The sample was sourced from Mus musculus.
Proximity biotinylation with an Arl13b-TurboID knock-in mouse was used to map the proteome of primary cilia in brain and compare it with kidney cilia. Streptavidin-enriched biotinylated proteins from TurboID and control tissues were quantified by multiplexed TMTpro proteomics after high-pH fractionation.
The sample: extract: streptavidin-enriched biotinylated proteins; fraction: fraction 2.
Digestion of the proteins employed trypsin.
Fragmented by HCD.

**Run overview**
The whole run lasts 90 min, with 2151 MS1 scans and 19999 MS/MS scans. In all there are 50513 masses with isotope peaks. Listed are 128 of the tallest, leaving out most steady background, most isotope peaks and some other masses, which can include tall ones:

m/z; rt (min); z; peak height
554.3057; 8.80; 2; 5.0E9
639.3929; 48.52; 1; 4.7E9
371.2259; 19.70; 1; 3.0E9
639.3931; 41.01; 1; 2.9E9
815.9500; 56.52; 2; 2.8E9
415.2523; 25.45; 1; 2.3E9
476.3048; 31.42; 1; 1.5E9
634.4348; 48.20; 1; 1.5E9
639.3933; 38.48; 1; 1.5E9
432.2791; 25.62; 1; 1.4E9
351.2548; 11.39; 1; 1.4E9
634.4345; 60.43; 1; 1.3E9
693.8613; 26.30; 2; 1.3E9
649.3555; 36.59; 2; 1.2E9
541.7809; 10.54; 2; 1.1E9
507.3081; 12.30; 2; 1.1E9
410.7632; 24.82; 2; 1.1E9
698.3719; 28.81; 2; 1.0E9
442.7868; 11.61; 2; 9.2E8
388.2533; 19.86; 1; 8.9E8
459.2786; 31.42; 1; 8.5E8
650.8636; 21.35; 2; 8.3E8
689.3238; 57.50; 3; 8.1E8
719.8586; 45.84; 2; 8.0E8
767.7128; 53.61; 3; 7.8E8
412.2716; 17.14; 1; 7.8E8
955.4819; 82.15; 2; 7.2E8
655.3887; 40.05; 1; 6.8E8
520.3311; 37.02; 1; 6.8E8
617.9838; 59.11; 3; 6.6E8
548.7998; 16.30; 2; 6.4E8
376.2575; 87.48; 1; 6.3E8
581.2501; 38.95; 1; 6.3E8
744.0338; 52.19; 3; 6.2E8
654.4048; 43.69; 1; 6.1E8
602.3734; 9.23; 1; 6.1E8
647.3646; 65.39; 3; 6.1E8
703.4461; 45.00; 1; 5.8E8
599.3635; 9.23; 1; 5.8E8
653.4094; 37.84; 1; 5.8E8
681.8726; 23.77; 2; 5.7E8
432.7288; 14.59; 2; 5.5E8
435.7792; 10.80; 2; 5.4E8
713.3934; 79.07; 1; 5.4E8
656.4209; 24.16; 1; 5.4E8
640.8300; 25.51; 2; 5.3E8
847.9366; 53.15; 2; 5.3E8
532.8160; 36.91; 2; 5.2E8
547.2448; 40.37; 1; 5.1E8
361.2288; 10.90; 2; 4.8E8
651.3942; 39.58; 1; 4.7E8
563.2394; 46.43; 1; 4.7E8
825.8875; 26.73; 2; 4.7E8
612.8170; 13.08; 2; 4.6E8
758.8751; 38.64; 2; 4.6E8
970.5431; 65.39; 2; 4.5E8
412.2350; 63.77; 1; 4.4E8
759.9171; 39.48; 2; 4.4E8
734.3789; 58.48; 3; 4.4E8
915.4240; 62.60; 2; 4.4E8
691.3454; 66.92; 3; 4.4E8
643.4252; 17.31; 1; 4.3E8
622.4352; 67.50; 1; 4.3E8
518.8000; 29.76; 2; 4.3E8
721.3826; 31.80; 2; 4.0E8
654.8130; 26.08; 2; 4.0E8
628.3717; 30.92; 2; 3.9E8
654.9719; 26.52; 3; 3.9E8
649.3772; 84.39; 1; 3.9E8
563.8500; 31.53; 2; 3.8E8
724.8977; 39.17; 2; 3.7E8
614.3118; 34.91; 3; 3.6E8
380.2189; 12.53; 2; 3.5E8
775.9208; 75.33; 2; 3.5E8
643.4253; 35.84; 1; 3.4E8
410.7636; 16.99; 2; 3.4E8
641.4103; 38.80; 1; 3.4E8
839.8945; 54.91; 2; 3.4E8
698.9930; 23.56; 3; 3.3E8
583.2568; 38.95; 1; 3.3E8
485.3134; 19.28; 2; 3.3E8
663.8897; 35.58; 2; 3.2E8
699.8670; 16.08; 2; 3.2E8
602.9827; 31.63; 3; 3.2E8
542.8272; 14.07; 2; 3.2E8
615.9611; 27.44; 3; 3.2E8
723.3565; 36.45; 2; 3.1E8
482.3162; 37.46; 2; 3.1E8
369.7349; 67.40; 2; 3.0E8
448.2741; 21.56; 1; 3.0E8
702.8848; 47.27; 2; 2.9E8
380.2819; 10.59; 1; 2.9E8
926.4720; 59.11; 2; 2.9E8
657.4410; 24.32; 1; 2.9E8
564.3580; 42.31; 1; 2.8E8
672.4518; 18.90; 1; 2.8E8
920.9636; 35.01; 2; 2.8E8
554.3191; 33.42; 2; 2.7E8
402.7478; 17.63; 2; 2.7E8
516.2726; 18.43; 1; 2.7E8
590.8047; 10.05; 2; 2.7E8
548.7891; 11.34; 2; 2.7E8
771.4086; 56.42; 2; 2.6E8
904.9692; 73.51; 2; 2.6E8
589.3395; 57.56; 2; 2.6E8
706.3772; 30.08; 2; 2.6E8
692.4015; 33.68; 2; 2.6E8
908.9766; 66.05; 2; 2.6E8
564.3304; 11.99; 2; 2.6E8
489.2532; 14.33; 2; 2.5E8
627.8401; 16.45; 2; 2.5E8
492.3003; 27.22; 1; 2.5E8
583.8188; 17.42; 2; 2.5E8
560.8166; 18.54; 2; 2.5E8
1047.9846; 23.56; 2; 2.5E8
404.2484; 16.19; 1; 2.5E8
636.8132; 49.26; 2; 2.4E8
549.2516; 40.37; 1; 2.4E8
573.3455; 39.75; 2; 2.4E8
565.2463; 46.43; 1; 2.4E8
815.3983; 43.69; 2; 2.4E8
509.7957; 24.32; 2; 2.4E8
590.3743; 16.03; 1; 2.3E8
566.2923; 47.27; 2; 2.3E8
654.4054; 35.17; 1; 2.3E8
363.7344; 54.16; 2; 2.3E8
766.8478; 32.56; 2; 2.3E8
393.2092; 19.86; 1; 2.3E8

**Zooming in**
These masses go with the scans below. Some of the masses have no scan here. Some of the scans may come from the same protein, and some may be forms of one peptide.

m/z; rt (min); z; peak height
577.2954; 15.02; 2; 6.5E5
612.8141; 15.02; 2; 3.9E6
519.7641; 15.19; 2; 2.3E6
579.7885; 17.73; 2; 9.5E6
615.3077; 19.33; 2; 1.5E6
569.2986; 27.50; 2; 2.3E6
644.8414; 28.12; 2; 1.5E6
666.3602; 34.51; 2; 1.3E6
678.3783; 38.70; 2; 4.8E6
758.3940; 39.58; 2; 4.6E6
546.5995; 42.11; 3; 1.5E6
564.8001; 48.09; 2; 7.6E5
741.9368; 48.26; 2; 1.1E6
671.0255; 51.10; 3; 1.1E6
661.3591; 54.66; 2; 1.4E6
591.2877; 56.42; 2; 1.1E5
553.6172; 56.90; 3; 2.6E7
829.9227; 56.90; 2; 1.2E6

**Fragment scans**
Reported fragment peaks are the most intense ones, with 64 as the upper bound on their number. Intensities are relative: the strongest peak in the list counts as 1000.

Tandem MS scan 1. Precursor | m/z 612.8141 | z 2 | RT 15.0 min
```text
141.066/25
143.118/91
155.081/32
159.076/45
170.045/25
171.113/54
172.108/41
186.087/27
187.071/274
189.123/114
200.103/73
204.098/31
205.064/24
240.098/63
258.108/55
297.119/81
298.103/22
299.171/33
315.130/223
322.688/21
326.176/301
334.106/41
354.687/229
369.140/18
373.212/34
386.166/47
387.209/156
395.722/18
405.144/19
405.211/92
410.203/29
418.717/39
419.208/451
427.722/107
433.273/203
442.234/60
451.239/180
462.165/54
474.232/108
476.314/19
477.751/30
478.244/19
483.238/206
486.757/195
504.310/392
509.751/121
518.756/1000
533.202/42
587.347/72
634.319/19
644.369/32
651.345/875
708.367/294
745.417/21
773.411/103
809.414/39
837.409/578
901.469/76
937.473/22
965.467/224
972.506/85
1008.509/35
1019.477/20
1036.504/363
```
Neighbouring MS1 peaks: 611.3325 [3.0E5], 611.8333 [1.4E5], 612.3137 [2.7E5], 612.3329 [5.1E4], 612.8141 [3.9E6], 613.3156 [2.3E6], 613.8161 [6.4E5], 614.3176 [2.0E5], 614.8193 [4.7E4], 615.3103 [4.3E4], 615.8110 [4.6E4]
Peptide candidates:
1) (+304.21)-QAM(+15.99)GEQAVA	near certain, 99%
Protein: Propionyl-CoA carboxylase alpha chain, mitochondrial (Pcca, Q91ZA3)
Marked peaks:
```text
141.066/25 (unassigned)
143.118/91 (unassigned)
155.081/32 (unassigned)
159.076/45 (unassigned)
170.045/25 (unassigned)
171.113/54 (y2-H2O)
172.108/41 (unassigned)
186.087/27 (unassigned)
187.071/274 (unassigned)
189.123/114 (y2)
200.103/73 (unassigned)
204.098/31 (unassigned)
205.064/24 (unassigned)
240.098/63 (unassigned)
258.108/55 (unassigned)
297.119/81 (internal GEQ-H2O)
298.103/22 (unassigned)
299.171/33 (internal QAV)
315.130/223 (internal GEQ)
322.688/21 (unassigned)
326.176/301 (unassigned)
334.106/41 (internal M(+15.99)GE)
354.687/229 (unassigned)
369.140/18 (unassigned)
373.212/34 (unassigned)
386.166/47 (internal GEQA)
387.209/156 (unassigned)
395.722/18 (unassigned)
405.144/19 (internal AM(+15.99)GE)
405.211/92 (unassigned)
410.203/29 (unassigned)
418.717/39 (unassigned)
419.208/451 (unassigned)
427.722/107 (unassigned)
433.273/203 (b1)
442.234/60 (unassigned)
451.239/180 (unassigned)
462.165/54 (internal M(+15.99)GEQ)
474.232/108 (unassigned)
476.314/19 (a2)
477.751/30 (unassigned)
478.244/19 (unassigned)
483.238/206 (unassigned)
486.757/195 (unassigned)
504.310/392 (b2)
509.751/121 (unassigned)
518.756/1000 (unassigned)
533.202/42 (unassigned)
587.347/72 (b3-CH4SO)
634.319/19 (b3-NH3)
644.369/32 (b4-CH4SO)
651.345/875 (b3)
708.367/294 (b4)
745.417/21 (unassigned)
773.411/103 (b5-CH4SO)
809.414/39 (a5)
837.409/578 (b5)
901.469/76 (b6-CH4SO)
937.473/22 (a6)
965.467/224 (b6)
972.506/85 (b7-CH4SO)
1008.509/35 (a7)
1019.477/20 (b7-NH3)
1036.504/363 (b7)
```

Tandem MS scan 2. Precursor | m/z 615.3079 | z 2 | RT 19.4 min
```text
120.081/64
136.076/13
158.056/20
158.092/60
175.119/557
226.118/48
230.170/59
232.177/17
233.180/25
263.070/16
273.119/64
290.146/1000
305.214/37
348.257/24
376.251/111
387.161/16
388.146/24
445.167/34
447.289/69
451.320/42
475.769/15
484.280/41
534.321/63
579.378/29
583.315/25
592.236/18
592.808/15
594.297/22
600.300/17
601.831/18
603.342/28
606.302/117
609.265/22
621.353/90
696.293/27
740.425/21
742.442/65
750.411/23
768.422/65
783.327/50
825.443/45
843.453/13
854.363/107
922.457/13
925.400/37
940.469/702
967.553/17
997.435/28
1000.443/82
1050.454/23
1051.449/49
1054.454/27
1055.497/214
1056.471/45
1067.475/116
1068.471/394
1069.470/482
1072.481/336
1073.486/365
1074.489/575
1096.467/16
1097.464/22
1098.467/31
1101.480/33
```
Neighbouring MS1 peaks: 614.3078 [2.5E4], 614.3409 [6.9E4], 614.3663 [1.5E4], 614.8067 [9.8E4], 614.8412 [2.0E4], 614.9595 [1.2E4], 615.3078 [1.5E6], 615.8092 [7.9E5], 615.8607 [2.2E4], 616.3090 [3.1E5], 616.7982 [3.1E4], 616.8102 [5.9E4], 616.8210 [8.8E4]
Peptide candidates:
1) (+304.21)-AASSFGDDR	near certain, 99%
Protein: Propionyl-CoA carboxylase alpha chain, mitochondrial (Pcca, Q91ZA3)
Marked peaks:
```text
120.081/64 (imm F)
136.076/13 (unassigned)
158.056/20 (unassigned)
158.092/60 (y1-NH3)
175.119/557 (y1)
226.118/48 (unassigned)
230.170/59 (unassigned)
232.177/17 (unassigned)
233.180/25 (unassigned)
263.070/16 (unassigned)
273.119/64 (y2-NH3)
290.146/1000 (y2)
305.214/37 (whole tag)
348.257/24 (a1)
376.251/111 (b1)
387.161/16 (y3-H2O)
388.146/24 (y3-NH3)
445.167/34 (y4-NH3)
447.289/69 (b2)
451.320/42 (unassigned)
475.769/15 (unassigned)
484.280/41 (unassigned)
534.321/63 (b3)
579.378/29 (unassigned)
583.315/25 (unassigned)
592.236/18 (y5-NH3)
592.808/15 (unassigned)
594.297/22 (unassigned)
600.300/17 (unassigned)
601.831/18 (unassigned)
603.342/28 (b4-H2O)
606.302/117 (parent-H2O^2+)
609.265/22 (y5)
621.353/90 (b4)
696.293/27 (y6)
740.425/21 (a5)
742.442/65 (unassigned)
750.411/23 (b5-H2O)
768.422/65 (b5)
783.327/50 (y7)
825.443/45 (b6)
843.453/13 (unassigned)
854.363/107 (y8)
922.457/13 (b7-H2O)
925.400/37 (unassigned)
940.469/702 (b7)
967.553/17 (unassigned)
997.435/28 (unassigned)
1000.443/82 (unassigned)
1050.454/23 (unassigned)
1051.449/49 (unassigned)
1054.454/27 (unassigned)
1055.497/214 (b8)
1056.471/45 (unassigned)
1067.475/116 (unassigned)
1068.471/394 (unassigned)
1069.470/482 (unassigned)
1072.481/336 (unassigned)
1073.486/365 (unassigned)
1074.489/575 (unassigned)
1096.467/16 (unassigned)
1097.464/22 (unassigned)
1098.467/31 (unassigned)
1101.480/33 (unassigned)
```

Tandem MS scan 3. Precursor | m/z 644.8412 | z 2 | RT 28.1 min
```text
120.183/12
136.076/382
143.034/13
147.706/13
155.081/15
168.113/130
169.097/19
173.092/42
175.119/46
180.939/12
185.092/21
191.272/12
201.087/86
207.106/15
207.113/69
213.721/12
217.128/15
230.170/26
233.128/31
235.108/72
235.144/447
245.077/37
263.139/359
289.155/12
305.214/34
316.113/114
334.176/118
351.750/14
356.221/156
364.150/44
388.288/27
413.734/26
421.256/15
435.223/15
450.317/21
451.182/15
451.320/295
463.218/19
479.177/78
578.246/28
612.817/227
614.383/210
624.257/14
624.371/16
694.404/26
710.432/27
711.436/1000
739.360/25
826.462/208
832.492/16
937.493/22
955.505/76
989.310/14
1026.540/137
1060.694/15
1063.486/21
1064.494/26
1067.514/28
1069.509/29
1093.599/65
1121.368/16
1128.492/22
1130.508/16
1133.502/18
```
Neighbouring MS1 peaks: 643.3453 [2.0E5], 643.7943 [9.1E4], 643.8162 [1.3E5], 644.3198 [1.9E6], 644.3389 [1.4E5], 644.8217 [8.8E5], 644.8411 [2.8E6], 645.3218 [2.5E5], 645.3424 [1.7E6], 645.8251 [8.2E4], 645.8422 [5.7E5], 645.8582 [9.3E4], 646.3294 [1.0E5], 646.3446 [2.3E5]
Peptide candidates:
1) VYAEDPYK(+304.21)	near certain, 99%
Protein: Propionyl-CoA carboxylase alpha chain, mitochondrial (Pcca, Q91ZA3)
Marked peaks:
```text
120.183/12 (unassigned)
136.076/382 (imm Y)
143.034/13 (unassigned)
147.706/13 (unassigned)
155.081/15 (unassigned)
168.113/130 (unassigned)
169.097/19 (unassigned)
173.092/42 (internal AE-CO)
175.119/46 (unassigned)
180.939/12 (unassigned)
185.092/21 (unassigned)
191.272/12 (unassigned)
201.087/86 (internal AE)
207.106/15 (unassigned)
207.113/69 (internal YA-CO)
213.721/12 (unassigned)
217.128/15 (unassigned)
230.170/26 (unassigned)
233.128/31 (unassigned)
235.108/72 (internal YA)
235.144/447 (a2)
245.077/37 (internal ED)
263.139/359 (b2)
289.155/12 (unassigned)
305.214/34 (whole tag)
316.113/114 (internal AED)
334.176/118 (b3)
351.750/14 (unassigned)
356.221/156 (unassigned)
364.150/44 (internal YAE)
388.288/27 (unassigned)
413.734/26 (y4^2+)
421.256/15 (unassigned)
435.223/15 (a4)
450.317/21 (unassigned)
451.182/15 (unassigned)
451.320/295 (y1)
463.218/19 (b4)
479.177/78 (internal YAED)
578.246/28 (b5)
612.817/227 (unassigned)
614.383/210 (y2)
624.257/14 (unassigned)
624.371/16 (unassigned)
694.404/26 (y3-NH3)
710.432/27 (unassigned)
711.436/1000 (y3)
739.360/25 (unassigned)
826.462/208 (y4)
832.492/16 (unassigned)
937.493/22 (y5-H2O)
955.505/76 (y5)
989.310/14 (unassigned)
1026.540/137 (y6)
1060.694/15 (unassigned)
1063.486/21 (unassigned)
1064.494/26 (unassigned)
1067.514/28 (unassigned)
1069.509/29 (unassigned)
1093.599/65 (unassigned)
1121.368/16 (unassigned)
1128.492/22 (unassigned)
1130.508/16 (unassigned)
1133.502/18 (unassigned)
```

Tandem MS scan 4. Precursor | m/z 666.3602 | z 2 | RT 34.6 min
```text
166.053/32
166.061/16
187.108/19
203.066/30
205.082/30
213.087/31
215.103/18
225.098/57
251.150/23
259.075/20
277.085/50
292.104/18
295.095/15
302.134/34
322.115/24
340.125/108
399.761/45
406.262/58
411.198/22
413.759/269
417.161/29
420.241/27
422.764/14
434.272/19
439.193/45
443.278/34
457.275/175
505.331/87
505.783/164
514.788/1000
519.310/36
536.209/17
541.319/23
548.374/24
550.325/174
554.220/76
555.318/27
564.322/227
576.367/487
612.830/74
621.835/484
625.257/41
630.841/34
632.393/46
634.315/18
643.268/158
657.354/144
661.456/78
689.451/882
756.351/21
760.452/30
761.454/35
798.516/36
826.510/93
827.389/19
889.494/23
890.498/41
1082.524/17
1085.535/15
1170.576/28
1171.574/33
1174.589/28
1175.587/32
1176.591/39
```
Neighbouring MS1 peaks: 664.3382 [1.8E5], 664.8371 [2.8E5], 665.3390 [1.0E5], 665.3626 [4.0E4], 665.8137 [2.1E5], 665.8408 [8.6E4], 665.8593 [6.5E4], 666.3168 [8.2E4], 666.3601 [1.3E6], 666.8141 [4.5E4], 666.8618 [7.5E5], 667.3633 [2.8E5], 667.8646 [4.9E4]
Peptide candidates:
1) (+304.21)-TVAIHSDVDA	near certain, 99%
Protein: Propionyl-CoA carboxylase alpha chain, mitochondrial (Pcca, Q91ZA3)
Marked peaks:
```text
166.053/32 (unassigned)
166.061/16 (unassigned)
187.108/19 (internal DV-CO)
203.066/30 (internal SD)
205.082/30 (y2)
213.087/31 (unassigned)
215.103/18 (internal DV)
225.098/57 (internal HS)
251.150/23 (internal IH)
259.075/20 (unassigned)
277.085/50 (unassigned)
292.104/18 (unassigned)
295.095/15 (unassigned)
302.134/34 (internal SDV)
322.115/24 (internal HSD-H2O)
340.125/108 (internal HSD)
399.761/45 (unassigned)
406.262/58 (b1)
411.198/22 (unassigned)
413.759/269 (b5^2+)
417.161/29 (internal SDVD)
420.241/27 (unassigned)
422.764/14 (unassigned)
434.272/19 (unassigned)
439.193/45 (internal HSDV)
443.278/34 (unassigned)
457.275/175 (b6^2+)
505.331/87 (b2)
505.783/164 (b7-H2O^2+)
514.788/1000 (b7^2+)
519.310/36 (unassigned)
536.209/17 (unassigned)
541.319/23 (unassigned)
548.374/24 (a3)
550.325/174 (unassigned)
554.220/76 (unassigned)
555.318/27 (b8-H2O^2+)
564.322/227 (b8^2+)
576.367/487 (b3)
612.830/74 (b9-H2O^2+)
621.835/484 (b9^2+)
625.257/41 (y6-H2O)
630.841/34 (unassigned)
632.393/46 (unassigned)
634.315/18 (unassigned)
643.268/158 (y6)
657.354/144 (parent-H2O^2+)
661.456/78 (a4)
689.451/882 (b4)
756.351/21 (y7)
760.452/30 (unassigned)
761.454/35 (unassigned)
798.516/36 (a5)
826.510/93 (b5)
827.389/19 (y8)
889.494/23 (unassigned)
890.498/41 (unassigned)
1082.524/17 (unassigned)
1085.535/15 (unassigned)
1170.576/28 (unassigned)
1171.574/33 (unassigned)
1174.589/28 (unassigned)
1175.587/32 (unassigned)
1176.591/39 (unassigned)
```

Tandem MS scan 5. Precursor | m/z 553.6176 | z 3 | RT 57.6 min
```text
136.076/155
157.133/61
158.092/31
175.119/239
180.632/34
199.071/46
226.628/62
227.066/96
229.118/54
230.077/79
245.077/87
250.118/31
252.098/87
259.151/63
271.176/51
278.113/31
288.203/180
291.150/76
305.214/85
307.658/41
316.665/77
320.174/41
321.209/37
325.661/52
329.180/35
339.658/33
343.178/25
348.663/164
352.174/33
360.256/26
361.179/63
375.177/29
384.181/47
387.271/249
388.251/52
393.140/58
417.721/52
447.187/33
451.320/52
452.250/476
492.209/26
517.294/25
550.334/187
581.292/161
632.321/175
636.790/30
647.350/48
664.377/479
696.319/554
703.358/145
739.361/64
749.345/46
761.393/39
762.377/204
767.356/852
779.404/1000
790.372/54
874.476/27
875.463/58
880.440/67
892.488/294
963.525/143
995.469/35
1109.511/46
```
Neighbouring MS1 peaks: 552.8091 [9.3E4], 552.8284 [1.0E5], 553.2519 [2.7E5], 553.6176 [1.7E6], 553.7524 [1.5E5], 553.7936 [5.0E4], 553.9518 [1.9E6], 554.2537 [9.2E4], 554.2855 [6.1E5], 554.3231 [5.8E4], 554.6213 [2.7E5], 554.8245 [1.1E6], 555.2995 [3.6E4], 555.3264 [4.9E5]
Peptide candidates:
1) (+304.21)-M(+15.99)EDALDNYVIR	near certain, 99%
Protein: Propionyl-CoA carboxylase alpha chain, mitochondrial (Pcca, Q91ZA3)
Marked peaks:
```text
136.076/155 (imm Y)
157.133/61 (unassigned)
158.092/31 (y1-NH3)
175.119/239 (y1)
180.632/34 (unassigned)
199.071/46 (unassigned)
226.628/62 (unassigned)
227.066/96 (internal ED-H2O)
229.118/54 (internal LD)
230.077/79 (internal DN)
245.077/87 (internal ED)
250.118/31 (internal NY-CO)
252.098/87 (unassigned)
259.151/63 (unassigned)
271.176/51 (y2-NH3)
278.113/31 (internal NY)
288.203/180 (y2)
291.150/76 (unassigned)
305.214/85 (whole tag)
307.658/41 (unassigned)
316.665/77 (unassigned)
320.174/41 (unassigned)
321.209/37 (unassigned)
325.661/52 (unassigned)
329.180/35 (unassigned)
339.658/33 (unassigned)
343.178/25 (unassigned)
348.663/164 (unassigned)
352.174/33 (unassigned)
360.256/26 (unassigned)
361.179/63 (unassigned)
375.177/29 (unassigned)
384.181/47 (unassigned)
387.271/249 (y3)
388.251/52 (unassigned)
393.140/58 (internal DNY)
417.721/52 (unassigned)
447.187/33 (unassigned)
451.320/52 (unassigned)
452.250/476 (b1)
492.209/26 (internal DNYV)
517.294/25 (b2-CH4SO)
550.334/187 (y4)
581.292/161 (b2)
632.321/175 (b3-CH4SO)
636.790/30 (unassigned)
647.350/48 (y5-NH3)
664.377/479 (y5)
696.319/554 (b3)
703.358/145 (b4-CH4SO)
739.361/64 (a4)
749.345/46 (b4-H2O)
761.393/39 (y6-H2O)
762.377/204 (y6-NH3)
767.356/852 (b4)
779.404/1000 (y6)
790.372/54 (unassigned)
874.476/27 (y7-H2O)
875.463/58 (y7-NH3)
880.440/67 (b5)
892.488/294 (y7)
963.525/143 (y8)
995.469/35 (b6)
1109.511/46 (b7)
```

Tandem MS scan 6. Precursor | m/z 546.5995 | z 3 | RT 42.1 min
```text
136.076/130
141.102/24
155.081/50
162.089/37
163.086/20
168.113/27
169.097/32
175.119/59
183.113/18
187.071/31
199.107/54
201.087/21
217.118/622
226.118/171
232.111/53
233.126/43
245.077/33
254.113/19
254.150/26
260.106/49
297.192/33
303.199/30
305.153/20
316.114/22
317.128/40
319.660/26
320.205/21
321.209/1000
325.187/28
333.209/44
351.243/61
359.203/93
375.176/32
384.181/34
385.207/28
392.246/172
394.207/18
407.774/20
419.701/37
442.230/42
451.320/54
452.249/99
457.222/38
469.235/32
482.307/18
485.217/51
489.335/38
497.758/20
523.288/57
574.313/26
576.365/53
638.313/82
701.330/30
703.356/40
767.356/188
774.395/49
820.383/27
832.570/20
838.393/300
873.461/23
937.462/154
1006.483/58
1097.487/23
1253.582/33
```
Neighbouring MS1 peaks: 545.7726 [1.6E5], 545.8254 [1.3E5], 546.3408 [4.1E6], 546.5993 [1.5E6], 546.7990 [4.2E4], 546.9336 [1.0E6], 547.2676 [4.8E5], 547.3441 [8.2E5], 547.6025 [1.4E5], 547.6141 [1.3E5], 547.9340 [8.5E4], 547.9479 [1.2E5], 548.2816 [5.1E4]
Peptide candidates:
1) (+304.21)-M(+15.99)ADEAVC(+57.02)VGPAPT	near certain, 99%
Protein: Propionyl-CoA carboxylase alpha chain, mitochondrial (Pcca, Q91ZA3)
Marked peaks:
```text
136.076/130 (unassigned)
141.102/24 (unassigned)
155.081/50 (unassigned)
162.089/37 (unassigned)
163.086/20 (unassigned)
168.113/27 (unassigned)
169.097/32 (unassigned)
175.119/59 (unassigned)
183.113/18 (unassigned)
187.071/31 (unassigned)
199.107/54 (y2-H2O)
201.087/21 (unassigned)
217.118/622 (y2)
226.118/171 (internal GPA)
232.111/53 (unassigned)
233.126/43 (unassigned)
245.077/33 (unassigned)
254.113/19 (unassigned)
254.150/26 (internal VGP)
260.106/49 (unassigned)
297.192/33 (unassigned)
303.199/30 (unassigned)
305.153/20 (unassigned)
316.114/22 (internal ADE)
317.128/40 (internal C(+57.02)VG)
319.660/26 (unassigned)
320.205/21 (unassigned)
321.209/1000 (unassigned)
325.187/28 (internal VGPA)
333.209/44 (unassigned)
351.243/61 (unassigned)
359.203/93 (unassigned)
375.176/32 (unassigned)
384.181/34 (unassigned)
385.207/28 (y4)
392.246/172 (unassigned)
394.207/18 (unassigned)
407.774/20 (unassigned)
419.701/37 (unassigned)
442.230/42 (y5)
451.320/54 (unassigned)
452.249/99 (b1)
457.222/38 (unassigned)
469.235/32 (unassigned)
482.307/18 (unassigned)
485.217/51 (unassigned)
489.335/38 (unassigned)
497.758/20 (unassigned)
523.288/57 (b2)
574.313/26 (b3-CH4SO)
576.365/53 (unassigned)
638.313/82 (b3)
701.330/30 (y7)
703.356/40 (b4-CH4SO)
767.356/188 (b4)
774.395/49 (b5-CH4SO)
820.383/27 (b5-H2O)
832.570/20 (unassigned)
838.393/300 (b5)
873.461/23 (b6-CH4SO)
937.462/154 (b6)
1006.483/58 (unassigned)
1097.487/23 (b7)
1253.582/33 (b9)
```

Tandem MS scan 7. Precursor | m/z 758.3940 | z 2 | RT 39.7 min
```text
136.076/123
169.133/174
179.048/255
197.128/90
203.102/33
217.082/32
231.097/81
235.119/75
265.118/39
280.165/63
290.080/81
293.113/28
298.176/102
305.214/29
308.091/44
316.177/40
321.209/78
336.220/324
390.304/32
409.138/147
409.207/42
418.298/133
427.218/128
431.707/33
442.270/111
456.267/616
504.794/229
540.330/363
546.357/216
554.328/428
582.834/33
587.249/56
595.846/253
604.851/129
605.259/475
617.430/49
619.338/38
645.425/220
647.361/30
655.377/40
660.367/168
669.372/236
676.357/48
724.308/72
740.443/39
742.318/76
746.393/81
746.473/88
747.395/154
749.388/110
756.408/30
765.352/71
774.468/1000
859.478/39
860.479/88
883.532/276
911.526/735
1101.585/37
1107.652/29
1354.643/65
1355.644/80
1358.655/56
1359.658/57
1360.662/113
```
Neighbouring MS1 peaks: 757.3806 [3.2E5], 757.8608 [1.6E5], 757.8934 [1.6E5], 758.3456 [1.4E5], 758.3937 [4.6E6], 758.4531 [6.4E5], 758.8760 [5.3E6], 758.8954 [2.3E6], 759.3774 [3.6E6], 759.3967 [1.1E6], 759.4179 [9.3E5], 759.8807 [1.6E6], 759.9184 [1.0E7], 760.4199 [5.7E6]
Peptide candidates:
1) (+304.21)-LQVEHPVTEC(+57.02)	near certain, 99%
Protein: Propionyl-CoA carboxylase alpha chain, mitochondrial (Pcca, Q91ZA3)
Marked peaks:
```text
136.076/123 (unassigned)
169.133/174 (internal PV-CO)
179.048/255 (y1)
197.128/90 (internal PV)
203.102/33 (internal TE-CO)
217.082/32 (unassigned)
231.097/81 (internal TE)
235.119/75 (internal HP)
265.118/39 (unassigned)
280.165/63 (internal PVT-H2O)
290.080/81 (y2-H2O)
293.113/28 (unassigned)
298.176/102 (internal PVT)
305.214/29 (whole tag)
308.091/44 (y2)
316.177/40 (unassigned)
321.209/78 (unassigned)
336.220/324 (unassigned)
390.304/32 (a1)
409.138/147 (y3)
409.207/42 (unassigned)
418.298/133 (b1)
427.218/128 (internal PVTE)
431.707/33 (unassigned)
442.270/111 (unassigned)
456.267/616 (b5^2+)
504.794/229 (b6^2+)
540.330/363 (unassigned)
546.357/216 (b2)
554.328/428 (b7^2+)
582.834/33 (unassigned)
587.249/56 (y5-H2O)
595.846/253 (b8-H2O^2+)
604.851/129 (b8^2+)
605.259/475 (y5)
617.430/49 (a3)
619.338/38 (unassigned)
645.425/220 (b3)
647.361/30 (unassigned)
655.377/40 (unassigned)
660.367/168 (b9-H2O^2+)
669.372/236 (b9^2+)
676.357/48 (unassigned)
724.308/72 (y6-H2O)
740.443/39 (unassigned)
742.318/76 (y6)
746.393/81 (unassigned)
746.473/88 (a4)
747.395/154 (unassigned)
749.388/110 (parent-H2O^2+)
756.408/30 (unassigned)
765.352/71 (unassigned)
774.468/1000 (b4)
859.478/39 (unassigned)
860.479/88 (unassigned)
883.532/276 (a5)
911.526/735 (b5)
1101.585/37 (unassigned)
1107.652/29 (b7)
1354.643/65 (unassigned)
1355.644/80 (unassigned)
1358.655/56 (unassigned)
1359.658/57 (unassigned)
1360.662/113 (unassigned)
```

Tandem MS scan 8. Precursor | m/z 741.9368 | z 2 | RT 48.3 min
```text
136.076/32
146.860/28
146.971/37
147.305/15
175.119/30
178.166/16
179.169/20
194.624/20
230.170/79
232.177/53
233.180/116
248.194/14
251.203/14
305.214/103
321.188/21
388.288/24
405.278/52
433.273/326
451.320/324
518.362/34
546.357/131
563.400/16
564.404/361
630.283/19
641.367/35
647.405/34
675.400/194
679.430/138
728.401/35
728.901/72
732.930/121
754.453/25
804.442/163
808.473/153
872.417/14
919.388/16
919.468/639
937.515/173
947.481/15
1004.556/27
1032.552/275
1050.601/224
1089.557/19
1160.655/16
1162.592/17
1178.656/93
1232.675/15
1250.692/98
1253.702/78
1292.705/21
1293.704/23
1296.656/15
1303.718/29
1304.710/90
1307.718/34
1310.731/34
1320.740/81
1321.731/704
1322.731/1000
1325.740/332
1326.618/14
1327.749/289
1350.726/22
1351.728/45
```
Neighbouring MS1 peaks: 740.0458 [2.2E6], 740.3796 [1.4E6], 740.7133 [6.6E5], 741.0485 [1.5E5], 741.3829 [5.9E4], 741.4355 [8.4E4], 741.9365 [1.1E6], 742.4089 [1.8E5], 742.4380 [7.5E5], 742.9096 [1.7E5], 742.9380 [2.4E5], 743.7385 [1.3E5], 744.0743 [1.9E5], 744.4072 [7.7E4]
Peptide candidates:
1) (+304.21)-QLEEDIK(+304.21)	toss-up, 50%
2) (+304.21)-QLEEDLK(+304.21)	toss-up, 50%
Protein: Protein DOP1B (Dop1b, Q3UHQ6) (or a close relative)
Marked peaks, assuming the first:
```text
136.076/32 (unassigned)
146.860/28 (unassigned)
146.971/37 (unassigned)
147.305/15 (unassigned)
175.119/30 (unassigned)
178.166/16 (unassigned)
179.169/20 (unassigned)
194.624/20 (unassigned)
230.170/79 (unassigned)
232.177/53 (unassigned)
233.180/116 (unassigned)
248.194/14 (unassigned)
251.203/14 (unassigned)
305.214/103 (whole tag)
321.188/21 (unassigned)
388.288/24 (unassigned)
405.278/52 (a1)
433.273/326 (b1)
451.320/324 (y1)
518.362/34 (a2)
546.357/131 (b2)
563.400/16 (unassigned)
564.404/361 (y2)
630.283/19 (unassigned)
641.367/35 (unassigned)
647.405/34 (a3)
675.400/194 (b3)
679.430/138 (y3)
728.401/35 (unassigned)
728.901/72 (unassigned)
732.930/121 (parent-H2O^2+)
754.453/25 (unassigned)
804.442/163 (b4)
808.473/153 (y4)
872.417/14 (unassigned)
919.388/16 (unassigned)
919.468/639 (b5)
937.515/173 (y5)
947.481/15 (unassigned)
1004.556/27 (a6)
1032.552/275 (b6)
1050.601/224 (y6)
1089.557/19 (unassigned)
1160.655/16 (unassigned)
1162.592/17 (unassigned)
1178.656/93 (unassigned)
1232.675/15 (unassigned)
1250.692/98 (unassigned)
1253.702/78 (unassigned)
1292.705/21 (unassigned)
1293.704/23 (unassigned)
1296.656/15 (unassigned)
1303.718/29 (unassigned)
1304.710/90 (unassigned)
1307.718/34 (unassigned)
1310.731/34 (unassigned)
1320.740/81 (unassigned)
1321.731/704 (unassigned)
1322.731/1000 (unassigned)
1325.740/332 (unassigned)
1326.618/14 (unassigned)
1327.749/289 (unassigned)
1350.726/22 (unassigned)
1351.728/45 (unassigned)
```

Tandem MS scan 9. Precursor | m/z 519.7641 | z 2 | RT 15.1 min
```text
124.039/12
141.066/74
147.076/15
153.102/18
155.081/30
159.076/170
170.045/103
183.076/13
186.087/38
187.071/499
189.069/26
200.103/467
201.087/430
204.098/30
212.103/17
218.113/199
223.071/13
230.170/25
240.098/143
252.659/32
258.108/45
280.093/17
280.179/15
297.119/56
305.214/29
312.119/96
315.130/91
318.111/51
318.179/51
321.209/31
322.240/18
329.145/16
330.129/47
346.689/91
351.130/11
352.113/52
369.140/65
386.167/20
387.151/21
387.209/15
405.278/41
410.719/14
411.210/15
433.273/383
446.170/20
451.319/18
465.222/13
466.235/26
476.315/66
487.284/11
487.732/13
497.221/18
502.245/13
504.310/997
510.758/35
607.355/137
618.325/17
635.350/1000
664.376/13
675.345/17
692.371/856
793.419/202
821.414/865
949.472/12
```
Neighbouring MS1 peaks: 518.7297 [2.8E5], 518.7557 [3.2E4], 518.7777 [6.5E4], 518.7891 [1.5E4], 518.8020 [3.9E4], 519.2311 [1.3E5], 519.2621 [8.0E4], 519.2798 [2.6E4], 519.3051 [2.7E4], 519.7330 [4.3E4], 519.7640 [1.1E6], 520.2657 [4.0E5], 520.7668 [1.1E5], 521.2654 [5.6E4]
Peptide candidates:
1) (+304.21)-QAMGEQA	near certain, 99%
Protein: Propionyl-CoA carboxylase alpha chain, mitochondrial (Pcca, Q91ZA3)
Marked peaks:
```text
124.039/12 (unassigned)
141.066/74 (unassigned)
147.076/15 (unassigned)
153.102/18 (unassigned)
155.081/30 (unassigned)
159.076/170 (internal GE-CO)
170.045/103 (unassigned)
183.076/13 (unassigned)
186.087/38 (unassigned)
187.071/499 (internal GE)
189.069/26 (internal MG)
200.103/467 (y2-H2O)
201.087/430 (y2-NH3)
204.098/30 (unassigned)
212.103/17 (unassigned)
218.113/199 (y2)
223.071/13 (unassigned)
230.170/25 (unassigned)
240.098/143 (internal EQ-H2O)
252.659/32 (unassigned)
258.108/45 (internal EQ)
280.093/17 (unassigned)
280.179/15 (unassigned)
297.119/56 (internal GEQ-H2O)
305.214/29 (whole tag)
312.119/96 (unassigned)
315.130/91 (internal GEQ)
318.111/51 (internal MGE)
318.179/51 (unassigned)
321.209/31 (unassigned)
322.240/18 (unassigned)
329.145/16 (y3-H2O)
330.129/47 (y3-NH3)
346.689/91 (unassigned)
351.130/11 (unassigned)
352.113/52 (unassigned)
369.140/65 (unassigned)
386.167/20 (y4-H2O)
387.151/21 (y4-NH3)
387.209/15 (unassigned)
405.278/41 (a1)
410.719/14 (unassigned)
411.210/15 (unassigned)
433.273/383 (b1)
446.170/20 (internal MGEQ)
451.319/18 (unassigned)
465.222/13 (unassigned)
466.235/26 (unassigned)
476.315/66 (a2)
487.284/11 (b2-NH3)
487.732/13 (unassigned)
497.221/18 (unassigned)
502.245/13 (unassigned)
504.310/997 (b2)
510.758/35 (parent-H2O^2+)
607.355/137 (a3)
618.325/17 (b3-NH3)
635.350/1000 (b3)
664.376/13 (a4)
675.345/17 (b4-NH3)
692.371/856 (b4)
793.419/202 (a5)
821.414/865 (b5)
949.472/12 (b6)
```

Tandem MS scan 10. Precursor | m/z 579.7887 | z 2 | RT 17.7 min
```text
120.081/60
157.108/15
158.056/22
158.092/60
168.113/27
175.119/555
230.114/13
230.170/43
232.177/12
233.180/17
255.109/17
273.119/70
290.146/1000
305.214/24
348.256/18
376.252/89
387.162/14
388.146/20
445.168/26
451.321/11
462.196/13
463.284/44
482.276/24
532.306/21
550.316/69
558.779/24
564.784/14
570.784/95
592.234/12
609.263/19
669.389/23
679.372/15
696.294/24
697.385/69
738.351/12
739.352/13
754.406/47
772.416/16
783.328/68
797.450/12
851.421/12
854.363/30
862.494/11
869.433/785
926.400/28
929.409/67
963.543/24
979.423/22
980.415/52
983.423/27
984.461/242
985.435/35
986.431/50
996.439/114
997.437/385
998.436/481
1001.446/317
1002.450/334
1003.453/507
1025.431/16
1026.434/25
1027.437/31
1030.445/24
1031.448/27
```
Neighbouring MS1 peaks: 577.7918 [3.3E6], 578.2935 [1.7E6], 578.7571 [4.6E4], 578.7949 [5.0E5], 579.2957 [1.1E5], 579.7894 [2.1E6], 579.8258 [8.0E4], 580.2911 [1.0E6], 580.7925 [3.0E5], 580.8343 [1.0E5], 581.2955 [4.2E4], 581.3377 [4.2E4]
Against scan 2, the neutral mass is about 71.04 Da lighter. The peaks in common include that scan's b1, y1, y2, y5, y6 and y7. Moved by the same mass: scan 2's b3 to 463.284 (b2 here), b4 to 550.316 (b3 here), b5 to 697.385 (b4 here), b6 to 754.406 (b5 here), b7 to 869.433 (b6 here).
Peptide candidates:
1) (+304.21)-ASSFGDDR	near certain, 99%
Protein: Propionyl-CoA carboxylase alpha chain, mitochondrial (Pcca, Q91ZA3)
Marked peaks:
```text
120.081/60 (imm F)
157.108/15 (y1-H2O)
158.056/22 (unassigned)
158.092/60 (y1-NH3)
168.113/27 (unassigned)
175.119/555 (y1)
230.114/13 (unassigned)
230.170/43 (unassigned)
232.177/12 (unassigned)
233.180/17 (unassigned)
255.109/17 (unassigned)
273.119/70 (y2-NH3)
290.146/1000 (y2)
305.214/24 (whole tag)
348.256/18 (a1)
376.252/89 (b1)
387.162/14 (y3-H2O)
388.146/20 (y3-NH3)
445.168/26 (y4-NH3)
451.321/11 (unassigned)
462.196/13 (y4)
463.284/44 (b2)
482.276/24 (unassigned)
532.306/21 (b3-H2O)
550.316/69 (b3)
558.779/24 (unassigned)
564.784/14 (unassigned)
570.784/95 (parent-H2O^2+)
592.234/12 (y5-NH3)
609.263/19 (y5)
669.389/23 (a4)
679.372/15 (b4-H2O)
696.294/24 (y6)
697.385/69 (b4)
738.351/12 (unassigned)
739.352/13 (unassigned)
754.406/47 (b5)
772.416/16 (unassigned)
783.328/68 (y7)
797.450/12 (unassigned)
851.421/12 (b6-H2O)
854.363/30 (unassigned)
862.494/11 (unassigned)
869.433/785 (b6)
926.400/28 (unassigned)
929.409/67 (unassigned)
963.543/24 (unassigned)
979.423/22 (unassigned)
980.415/52 (unassigned)
983.423/27 (unassigned)
984.461/242 (b7)
985.435/35 (unassigned)
986.431/50 (unassigned)
996.439/114 (unassigned)
997.437/385 (unassigned)
998.436/481 (unassigned)
1001.446/317 (unassigned)
1002.450/334 (unassigned)
1003.453/507 (unassigned)
1025.431/16 (unassigned)
1026.434/25 (unassigned)
1027.437/31 (unassigned)
1030.445/24 (unassigned)
1031.448/27 (unassigned)
```

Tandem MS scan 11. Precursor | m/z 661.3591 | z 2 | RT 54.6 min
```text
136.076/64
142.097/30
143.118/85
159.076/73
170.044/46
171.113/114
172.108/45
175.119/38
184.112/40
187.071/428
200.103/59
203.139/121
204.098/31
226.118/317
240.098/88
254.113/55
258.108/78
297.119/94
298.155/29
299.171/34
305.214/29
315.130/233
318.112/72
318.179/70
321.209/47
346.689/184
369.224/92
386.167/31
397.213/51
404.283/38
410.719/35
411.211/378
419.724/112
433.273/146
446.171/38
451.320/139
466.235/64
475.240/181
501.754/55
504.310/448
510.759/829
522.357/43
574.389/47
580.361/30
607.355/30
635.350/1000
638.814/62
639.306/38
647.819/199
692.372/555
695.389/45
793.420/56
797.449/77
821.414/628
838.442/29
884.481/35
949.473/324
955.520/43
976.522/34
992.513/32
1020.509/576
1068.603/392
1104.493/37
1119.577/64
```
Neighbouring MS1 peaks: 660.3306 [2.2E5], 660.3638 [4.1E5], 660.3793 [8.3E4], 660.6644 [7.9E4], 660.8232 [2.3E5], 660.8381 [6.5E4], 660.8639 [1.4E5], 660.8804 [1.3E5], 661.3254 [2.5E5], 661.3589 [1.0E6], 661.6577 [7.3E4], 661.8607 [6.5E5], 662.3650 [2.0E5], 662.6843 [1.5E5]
Relative to scan 9, the neutral mass is about 283.19 Da heavier. Shared peaks include that scan's b1, b2, b3, b4, b5 and b6.
Peptide candidates:
1) (+304.21)-QAMGEQAVAL	near certain, 99%
Protein: Propionyl-CoA carboxylase alpha chain, mitochondrial (Pcca, Q91ZA3)
Marked peaks:
```text
136.076/64 (unassigned)
142.097/30 (unassigned)
143.118/85 (internal AV-CO)
159.076/73 (internal GE-CO)
170.044/46 (unassigned)
171.113/114 (internal AV)
172.108/45 (internal QA-CO)
175.119/38 (unassigned)
184.112/40 (unassigned)
187.071/428 (internal GE)
200.103/59 (internal QA)
203.139/121 (y2)
204.098/31 (unassigned)
226.118/317 (unassigned)
240.098/88 (internal EQ-H2O)
254.113/55 (unassigned)
258.108/78 (internal EQ)
297.119/94 (internal GEQ-H2O)
298.155/29 (unassigned)
299.171/34 (internal QAV)
305.214/29 (whole tag)
315.130/233 (internal GEQ)
318.112/72 (internal MGE)
318.179/70 (unassigned)
321.209/47 (unassigned)
346.689/184 (unassigned)
369.224/92 (unassigned)
386.167/31 (internal GEQA)
397.213/51 (unassigned)
404.283/38 (unassigned)
410.719/35 (unassigned)
411.211/378 (unassigned)
419.724/112 (unassigned)
433.273/146 (b1)
446.171/38 (internal MGEQ)
451.320/139 (unassigned)
466.235/64 (unassigned)
475.240/181 (unassigned)
501.754/55 (unassigned)
504.310/448 (b2)
510.759/829 (unassigned)
522.357/43 (unassigned)
574.389/47 (unassigned)
580.361/30 (unassigned)
607.355/30 (a3)
635.350/1000 (b3)
638.814/62 (unassigned)
639.306/38 (unassigned)
647.819/199 (unassigned)
692.372/555 (b4)
695.389/45 (unassigned)
793.420/56 (a5)
797.449/77 (unassigned)
821.414/628 (b5)
838.442/29 (unassigned)
884.481/35 (unassigned)
949.473/324 (b6)
955.520/43 (unassigned)
976.522/34 (unassigned)
992.513/32 (a7)
1020.509/576 (b7)
1068.603/392 (unassigned)
1104.493/37 (unassigned)
1119.577/64 (b8)
```

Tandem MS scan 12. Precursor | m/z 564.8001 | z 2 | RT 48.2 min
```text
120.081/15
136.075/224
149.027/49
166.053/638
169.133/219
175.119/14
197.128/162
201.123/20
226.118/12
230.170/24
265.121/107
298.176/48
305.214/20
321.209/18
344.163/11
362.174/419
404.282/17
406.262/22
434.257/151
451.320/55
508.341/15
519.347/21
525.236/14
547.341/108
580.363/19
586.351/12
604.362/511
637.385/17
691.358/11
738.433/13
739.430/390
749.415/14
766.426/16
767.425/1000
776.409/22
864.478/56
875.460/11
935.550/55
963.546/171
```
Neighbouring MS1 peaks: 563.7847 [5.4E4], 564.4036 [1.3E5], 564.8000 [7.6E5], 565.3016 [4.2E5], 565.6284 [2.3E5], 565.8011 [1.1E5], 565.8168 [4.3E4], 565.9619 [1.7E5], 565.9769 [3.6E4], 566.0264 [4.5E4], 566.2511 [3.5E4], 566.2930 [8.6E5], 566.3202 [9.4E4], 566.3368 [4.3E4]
Peptide candidates:
1) (+304.21)-EIGYPVM(+15.99)	near certain, 99%
Protein: Propionyl-CoA carboxylase alpha chain, mitochondrial (Pcca, Q91ZA3)
Marked peaks:
```text
120.081/15 (unassigned)
136.075/224 (imm Y)
149.027/49 (unassigned)
166.053/638 (y1)
169.133/219 (internal PV-CO)
175.119/14 (unassigned)
197.128/162 (internal PV)
201.123/20 (y2-CH4SO)
226.118/12 (unassigned)
230.170/24 (unassigned)
265.121/107 (y2)
298.176/48 (y3-CH4SO)
305.214/20 (whole tag)
321.209/18 (unassigned)
344.163/11 (y3-H2O)
362.174/419 (y3)
404.282/17 (unassigned)
406.262/22 (a1)
434.257/151 (b1)
451.320/55 (unassigned)
508.341/15 (unassigned)
519.347/21 (a2)
525.236/14 (y4)
547.341/108 (b2)
580.363/19 (unassigned)
586.351/12 (b3-H2O)
604.362/511 (b3)
637.385/17 (unassigned)
691.358/11 (unassigned)
738.433/13 (unassigned)
739.430/390 (a4)
749.415/14 (b4-H2O)
766.426/16 (unassigned)
767.425/1000 (b4)
776.409/22 (unassigned)
864.478/56 (b5)
875.460/11 (unassigned)
935.550/55 (a6)
963.546/171 (b6)
```

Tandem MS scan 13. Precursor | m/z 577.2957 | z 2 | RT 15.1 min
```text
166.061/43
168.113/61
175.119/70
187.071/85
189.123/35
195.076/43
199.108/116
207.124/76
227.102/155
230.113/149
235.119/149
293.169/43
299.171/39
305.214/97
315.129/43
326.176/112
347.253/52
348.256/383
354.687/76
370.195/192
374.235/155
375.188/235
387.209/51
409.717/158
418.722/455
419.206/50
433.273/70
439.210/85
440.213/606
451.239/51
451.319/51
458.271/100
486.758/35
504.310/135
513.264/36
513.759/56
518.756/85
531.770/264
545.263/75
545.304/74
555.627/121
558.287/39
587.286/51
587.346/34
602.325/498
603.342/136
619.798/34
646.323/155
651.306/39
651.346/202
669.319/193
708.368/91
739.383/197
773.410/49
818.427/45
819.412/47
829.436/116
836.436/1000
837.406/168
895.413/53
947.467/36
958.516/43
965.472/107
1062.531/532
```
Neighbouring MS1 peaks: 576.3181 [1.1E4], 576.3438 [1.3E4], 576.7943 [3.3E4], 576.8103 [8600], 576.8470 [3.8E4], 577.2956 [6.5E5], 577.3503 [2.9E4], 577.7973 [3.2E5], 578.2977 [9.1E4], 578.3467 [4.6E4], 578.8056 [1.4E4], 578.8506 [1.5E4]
Against scan 1, the neutral mass is about 71.04 Da lighter. The peaks in common include scan 1's b1, b2, b3, b4, b5 and b6.
Peptide candidates:
1) (+304.21)-QAM(+15.99)GEQAV	very likely, 85%
2) none of these	long shot, 15%
Protein: Propionyl-CoA carboxylase alpha chain, mitochondrial (Pcca, Q91ZA3)
Marked peaks:
```text
166.061/43 (unassigned)
168.113/61 (unassigned)
175.119/70 (unassigned)
187.071/85 (unassigned)
189.123/35 (y2)
195.076/43 (unassigned)
199.108/116 (unassigned)
207.124/76 (unassigned)
227.102/155 (unassigned)
230.113/149 (unassigned)
235.119/149 (unassigned)
293.169/43 (unassigned)
299.171/39 (y3-H2O)
305.214/97 (whole tag)
315.129/43 (unassigned)
326.176/112 (unassigned)
347.253/52 (unassigned)
348.256/383 (unassigned)
354.687/76 (unassigned)
370.195/192 (unassigned)
374.235/155 (unassigned)
375.188/235 (unassigned)
387.209/51 (unassigned)
409.717/158 (unassigned)
418.722/455 (unassigned)
419.206/50 (unassigned)
433.273/70 (b1)
439.210/85 (unassigned)
440.213/606 (unassigned)
451.239/51 (unassigned)
451.319/51 (unassigned)
458.271/100 (unassigned)
486.758/35 (unassigned)
504.310/135 (b2)
513.264/36 (unassigned)
513.759/56 (unassigned)
518.756/85 (unassigned)
531.770/264 (unassigned)
545.263/75 (unassigned)
545.304/74 (unassigned)
555.627/121 (unassigned)
558.287/39 (unassigned)
587.286/51 (unassigned)
587.346/34 (b3-CH4SO)
602.325/498 (unassigned)
603.342/136 (unassigned)
619.798/34 (unassigned)
646.323/155 (unassigned)
651.306/39 (unassigned)
651.346/202 (b3)
669.319/193 (unassigned)
708.368/91 (b4)
739.383/197 (unassigned)
773.410/49 (b5-CH4SO)
818.427/45 (unassigned)
819.412/47 (unassigned)
829.436/116 (unassigned)
836.436/1000 (unassigned)
837.406/168 (b5)
895.413/53 (unassigned)
947.467/36 (unassigned)
958.516/43 (unassigned)
965.472/107 (b6)
1062.531/532 (unassigned)
```

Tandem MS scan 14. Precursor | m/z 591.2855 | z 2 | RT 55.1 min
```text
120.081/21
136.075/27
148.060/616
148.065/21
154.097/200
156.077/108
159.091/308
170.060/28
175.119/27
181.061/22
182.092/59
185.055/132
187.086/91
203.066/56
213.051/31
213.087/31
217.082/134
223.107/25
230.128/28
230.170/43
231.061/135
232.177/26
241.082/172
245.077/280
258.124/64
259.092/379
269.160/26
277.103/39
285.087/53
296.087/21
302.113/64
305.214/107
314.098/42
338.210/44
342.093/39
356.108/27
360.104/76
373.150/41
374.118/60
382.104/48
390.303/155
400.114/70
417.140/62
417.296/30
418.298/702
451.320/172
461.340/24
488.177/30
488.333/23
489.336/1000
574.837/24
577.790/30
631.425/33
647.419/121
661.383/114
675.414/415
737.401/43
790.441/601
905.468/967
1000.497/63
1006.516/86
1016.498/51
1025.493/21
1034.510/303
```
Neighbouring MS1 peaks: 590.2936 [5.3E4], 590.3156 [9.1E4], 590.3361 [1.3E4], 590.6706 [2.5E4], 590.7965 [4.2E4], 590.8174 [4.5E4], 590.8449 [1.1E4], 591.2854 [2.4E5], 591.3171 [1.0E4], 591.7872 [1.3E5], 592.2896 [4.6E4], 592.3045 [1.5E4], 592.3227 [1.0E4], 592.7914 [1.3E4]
Peptide candidates:
1) (+304.21)-IAWDDEE	near certain, 98%
Protein: Propionyl-CoA carboxylase alpha chain, mitochondrial (Pcca, Q91ZA3)
Marked peaks:
```text
120.081/21 (unassigned)
136.075/27 (unassigned)
148.060/616 (y1)
148.065/21 (unassigned)
154.097/200 (unassigned)
156.077/108 (unassigned)
159.091/308 (imm W)
170.060/28 (unassigned)
175.119/27 (unassigned)
181.061/22 (unassigned)
182.092/59 (unassigned)
185.055/132 (unassigned)
187.086/91 (unassigned)
203.066/56 (internal DD-CO)
213.051/31 (unassigned)
213.087/31 (unassigned)
217.082/134 (internal DE-CO)
223.107/25 (unassigned)
230.128/28 (internal AW-CO)
230.170/43 (unassigned)
231.061/135 (internal DD)
232.177/26 (unassigned)
241.082/172 (unassigned)
245.077/280 (internal DE)
258.124/64 (internal AW)
259.092/379 (y2-H2O)
269.160/26 (unassigned)
277.103/39 (y2)
285.087/53 (unassigned)
296.087/21 (unassigned)
302.113/64 (internal WD)
305.214/107 (whole tag)
314.098/42 (unassigned)
338.210/44 (unassigned)
342.093/39 (internal DDE-H2O)
356.108/27 (unassigned)
360.104/76 (internal DDE)
373.150/41 (internal AWD)
374.118/60 (y3-H2O)
382.104/48 (unassigned)
390.303/155 (a1)
400.114/70 (unassigned)
417.140/62 (internal WDD)
417.296/30 (unassigned)
418.298/702 (b1)
451.320/172 (unassigned)
461.340/24 (a2)
488.177/30 (internal AWDD)
488.333/23 (unassigned)
489.336/1000 (b2)
574.837/24 (unassigned)
577.790/30 (unassigned)
631.425/33 (unassigned)
647.419/121 (a3)
661.383/114 (unassigned)
675.414/415 (b3)
737.401/43 (unassigned)
790.441/601 (b4)
905.468/967 (b5)
1000.497/63 (unassigned)
1006.516/86 (a6)
1016.498/51 (b6-H2O)
1025.493/21 (unassigned)
1034.510/303 (b6)
```

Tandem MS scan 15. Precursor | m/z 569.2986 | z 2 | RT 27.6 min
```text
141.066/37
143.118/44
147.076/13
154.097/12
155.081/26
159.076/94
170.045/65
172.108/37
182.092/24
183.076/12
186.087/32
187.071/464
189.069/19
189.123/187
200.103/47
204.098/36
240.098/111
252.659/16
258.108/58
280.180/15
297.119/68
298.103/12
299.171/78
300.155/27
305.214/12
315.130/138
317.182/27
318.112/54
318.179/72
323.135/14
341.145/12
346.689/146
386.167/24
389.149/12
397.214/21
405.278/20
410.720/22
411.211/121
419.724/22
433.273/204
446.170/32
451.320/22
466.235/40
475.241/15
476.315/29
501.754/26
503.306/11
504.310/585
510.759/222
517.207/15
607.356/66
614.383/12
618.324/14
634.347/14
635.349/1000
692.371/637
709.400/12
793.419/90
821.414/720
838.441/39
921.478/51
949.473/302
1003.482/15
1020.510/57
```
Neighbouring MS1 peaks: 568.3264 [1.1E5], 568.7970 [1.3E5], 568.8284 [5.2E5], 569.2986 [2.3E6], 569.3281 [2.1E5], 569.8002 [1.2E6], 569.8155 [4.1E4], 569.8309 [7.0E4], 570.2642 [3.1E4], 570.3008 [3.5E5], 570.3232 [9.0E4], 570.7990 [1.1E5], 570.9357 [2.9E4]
Against scan 13, this peptide measures about 15.99 Da lighter. Recurring here: that scan's b1, b2 and y2. Moved by the same mass: scan 13's b3 to 635.349, b4 to 692.371, b5 to 821.414, b6 to 949.473.
Peptide candidates:
1) (+304.21)-QAMGEQAV	near certain, 99%
Protein: Propionyl-CoA carboxylase alpha chain, mitochondrial (Pcca, Q91ZA3)
Marked peaks:
```text
141.066/37 (unassigned)
143.118/44 (unassigned)
147.076/13 (unassigned)
154.097/12 (unassigned)
155.081/26 (unassigned)
159.076/94 (internal GE-CO)
170.045/65 (unassigned)
172.108/37 (internal QA-CO)
182.092/24 (unassigned)
183.076/12 (unassigned)
186.087/32 (unassigned)
187.071/464 (internal GE)
189.069/19 (internal MG)
189.123/187 (y2)
200.103/47 (internal QA)
204.098/36 (unassigned)
240.098/111 (internal EQ-H2O)
252.659/16 (unassigned)
258.108/58 (internal EQ)
280.180/15 (unassigned)
297.119/68 (internal GEQ-H2O)
298.103/12 (unassigned)
299.171/78 (y3-H2O)
300.155/27 (y3-NH3)
305.214/12 (whole tag)
315.130/138 (internal GEQ)
317.182/27 (y3)
318.112/54 (internal MGE)
318.179/72 (unassigned)
323.135/14 (unassigned)
341.145/12 (unassigned)
346.689/146 (unassigned)
386.167/24 (internal GEQA)
389.149/12 (internal AMGE)
397.214/21 (unassigned)
405.278/20 (a1)
410.720/22 (unassigned)
411.211/121 (unassigned)
419.724/22 (unassigned)
433.273/204 (b1)
446.170/32 (internal MGEQ)
451.320/22 (unassigned)
466.235/40 (unassigned)
475.241/15 (unassigned)
476.315/29 (a2)
501.754/26 (unassigned)
503.306/11 (unassigned)
504.310/585 (b2)
510.759/222 (unassigned)
517.207/15 (unassigned)
607.356/66 (a3)
614.383/12 (unassigned)
618.324/14 (b3-NH3)
634.347/14 (unassigned)
635.349/1000 (b3)
692.371/637 (b4)
709.400/12 (unassigned)
793.419/90 (a5)
821.414/720 (b5)
838.441/39 (unassigned)
921.478/51 (a6)
949.473/302 (b6)
1003.482/15 (b7-NH3)
1020.510/57 (b7)
```

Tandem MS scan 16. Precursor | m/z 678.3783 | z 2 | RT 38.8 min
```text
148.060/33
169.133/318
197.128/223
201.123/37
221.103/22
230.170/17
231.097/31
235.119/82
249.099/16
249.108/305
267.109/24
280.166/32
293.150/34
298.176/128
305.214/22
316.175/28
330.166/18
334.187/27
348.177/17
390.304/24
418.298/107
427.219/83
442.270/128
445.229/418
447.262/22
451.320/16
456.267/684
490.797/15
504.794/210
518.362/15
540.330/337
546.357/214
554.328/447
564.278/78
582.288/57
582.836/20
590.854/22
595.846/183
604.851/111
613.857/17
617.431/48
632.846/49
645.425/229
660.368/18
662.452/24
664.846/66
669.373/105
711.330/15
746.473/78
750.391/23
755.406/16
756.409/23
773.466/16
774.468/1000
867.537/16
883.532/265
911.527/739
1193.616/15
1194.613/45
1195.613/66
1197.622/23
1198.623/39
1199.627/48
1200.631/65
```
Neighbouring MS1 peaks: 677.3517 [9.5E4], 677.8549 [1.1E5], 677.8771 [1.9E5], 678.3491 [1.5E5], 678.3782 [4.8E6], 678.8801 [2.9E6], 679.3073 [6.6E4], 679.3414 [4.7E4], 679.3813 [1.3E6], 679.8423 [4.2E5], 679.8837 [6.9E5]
Compared with scan 7, the neutral mass is about 160.03 Da lighter. Recurring here: scan 7's b2, b3, b4, b5, b5^2+, b6^2+, b7^2+ and b8^2+. Moved by the same mass: that scan's y2 to 148.060 (y1 here), y3 to 249.108 (y2 here), y5 to 445.229 (y4 here), y6 to 582.288 (y5 here).
Peptide candidates:
1) (+304.21)-LQVEHPVTE	near certain, 99%
Protein: Propionyl-CoA carboxylase alpha chain, mitochondrial (Pcca, Q91ZA3) (or a close relative)
Marked peaks:
```text
148.060/33 (y1)
169.133/318 (internal PV-CO)
197.128/223 (internal PV)
201.123/37 (internal VT)
221.103/22 (unassigned)
230.170/17 (unassigned)
231.097/31 (y2-H2O)
235.119/82 (internal HP)
249.099/16 (internal EH-H2O)
249.108/305 (y2)
267.109/24 (internal EH)
280.166/32 (internal PVT-H2O)
293.150/34 (unassigned)
298.176/128 (internal PVT)
305.214/22 (whole tag)
316.175/28 (unassigned)
330.166/18 (y3-H2O)
334.187/27 (internal HPV)
348.177/17 (y3)
390.304/24 (a1)
418.298/107 (b1)
427.219/83 (y4-H2O)
442.270/128 (unassigned)
445.229/418 (y4)
447.262/22 (b5-H2O^2+)
451.320/16 (unassigned)
456.267/684 (b5^2+)
490.797/15 (unassigned)
504.794/210 (b6^2+)
518.362/15 (a2)
540.330/337 (unassigned)
546.357/214 (b2)
554.328/447 (b7^2+)
564.278/78 (y5-H2O)
582.288/57 (y5)
582.836/20 (unassigned)
590.854/22 (unassigned)
595.846/183 (b8-H2O^2+)
604.851/111 (b8^2+)
613.857/17 (unassigned)
617.431/48 (a3)
632.846/49 (unassigned)
645.425/229 (b3)
660.368/18 (unassigned)
662.452/24 (unassigned)
664.846/66 (unassigned)
669.373/105 (parent-H2O^2+)
711.330/15 (y6)
746.473/78 (a4)
750.391/23 (unassigned)
755.406/16 (unassigned)
756.409/23 (unassigned)
773.466/16 (unassigned)
774.468/1000 (b4)
867.537/16 (unassigned)
883.532/265 (a5)
911.527/739 (b5)
1193.616/15 (unassigned)
1194.613/45 (unassigned)
1195.613/66 (unassigned)
1197.622/23 (unassigned)
1198.623/39 (unassigned)
1199.627/48 (unassigned)
1200.631/65 (unassigned)
```

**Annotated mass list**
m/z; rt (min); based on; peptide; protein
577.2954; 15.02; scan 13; (+304.21)-QAM(+15.99)GEQAV; Pcca
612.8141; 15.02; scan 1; (+304.21)-QAM(+15.99)GEQAVA; Pcca
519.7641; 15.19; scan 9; (+304.21)-QAMGEQA; Pcca
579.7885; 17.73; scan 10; (+304.21)-ASSFGDDR; Pcca
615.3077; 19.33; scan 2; (+304.21)-AASSFGDDR; Pcca
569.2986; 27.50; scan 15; (+304.21)-QAMGEQAV; Pcca
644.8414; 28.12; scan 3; VYAEDPYK(+304.21); Pcca
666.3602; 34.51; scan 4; (+304.21)-TVAIHSDVDA; Pcca
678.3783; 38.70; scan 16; (+304.21)-LQVEHPVTE; Pcca (or a close relative)
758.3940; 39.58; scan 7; (+304.21)-LQVEHPVTEC(+57.02); Pcca
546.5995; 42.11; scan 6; (+304.21)-M(+15.99)ADEAVC(+57.02)VGPAPT; Pcca
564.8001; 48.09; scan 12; (+304.21)-EIGYPVM(+15.99); Pcca
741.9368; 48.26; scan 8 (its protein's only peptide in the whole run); (+304.21)-QLEEDIK(+304.21) (I or L uncertain); Dop1b (or a close relative) (rests on one peptide)
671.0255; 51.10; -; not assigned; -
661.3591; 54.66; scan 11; (+304.21)-QAMGEQAVAL; Pcca
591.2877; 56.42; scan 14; (+304.21)-IAWDDEE; Pcca
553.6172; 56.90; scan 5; (+304.21)-M(+15.99)EDALDNYVIR; Pcca
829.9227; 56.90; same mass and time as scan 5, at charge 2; (+304.21)-M(+15.99)EDALDNYVIR; Pcca

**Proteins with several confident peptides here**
- Scans 1, 2, 3, 4, 5, 6, 7, 9, 10, 11, 12, 13, 14, 15 and 16: 14 peptides of Propionyl-CoA carboxylase alpha chain, mitochondrial (Pcca, Q91ZA3). These scans cover residues 85-94, 101-113, 207-213, 227-233, 245-253, 310-319, 350-359, 396-403 and 462-472 of its 724 residues. 1 of the peptides could also come from a close relative.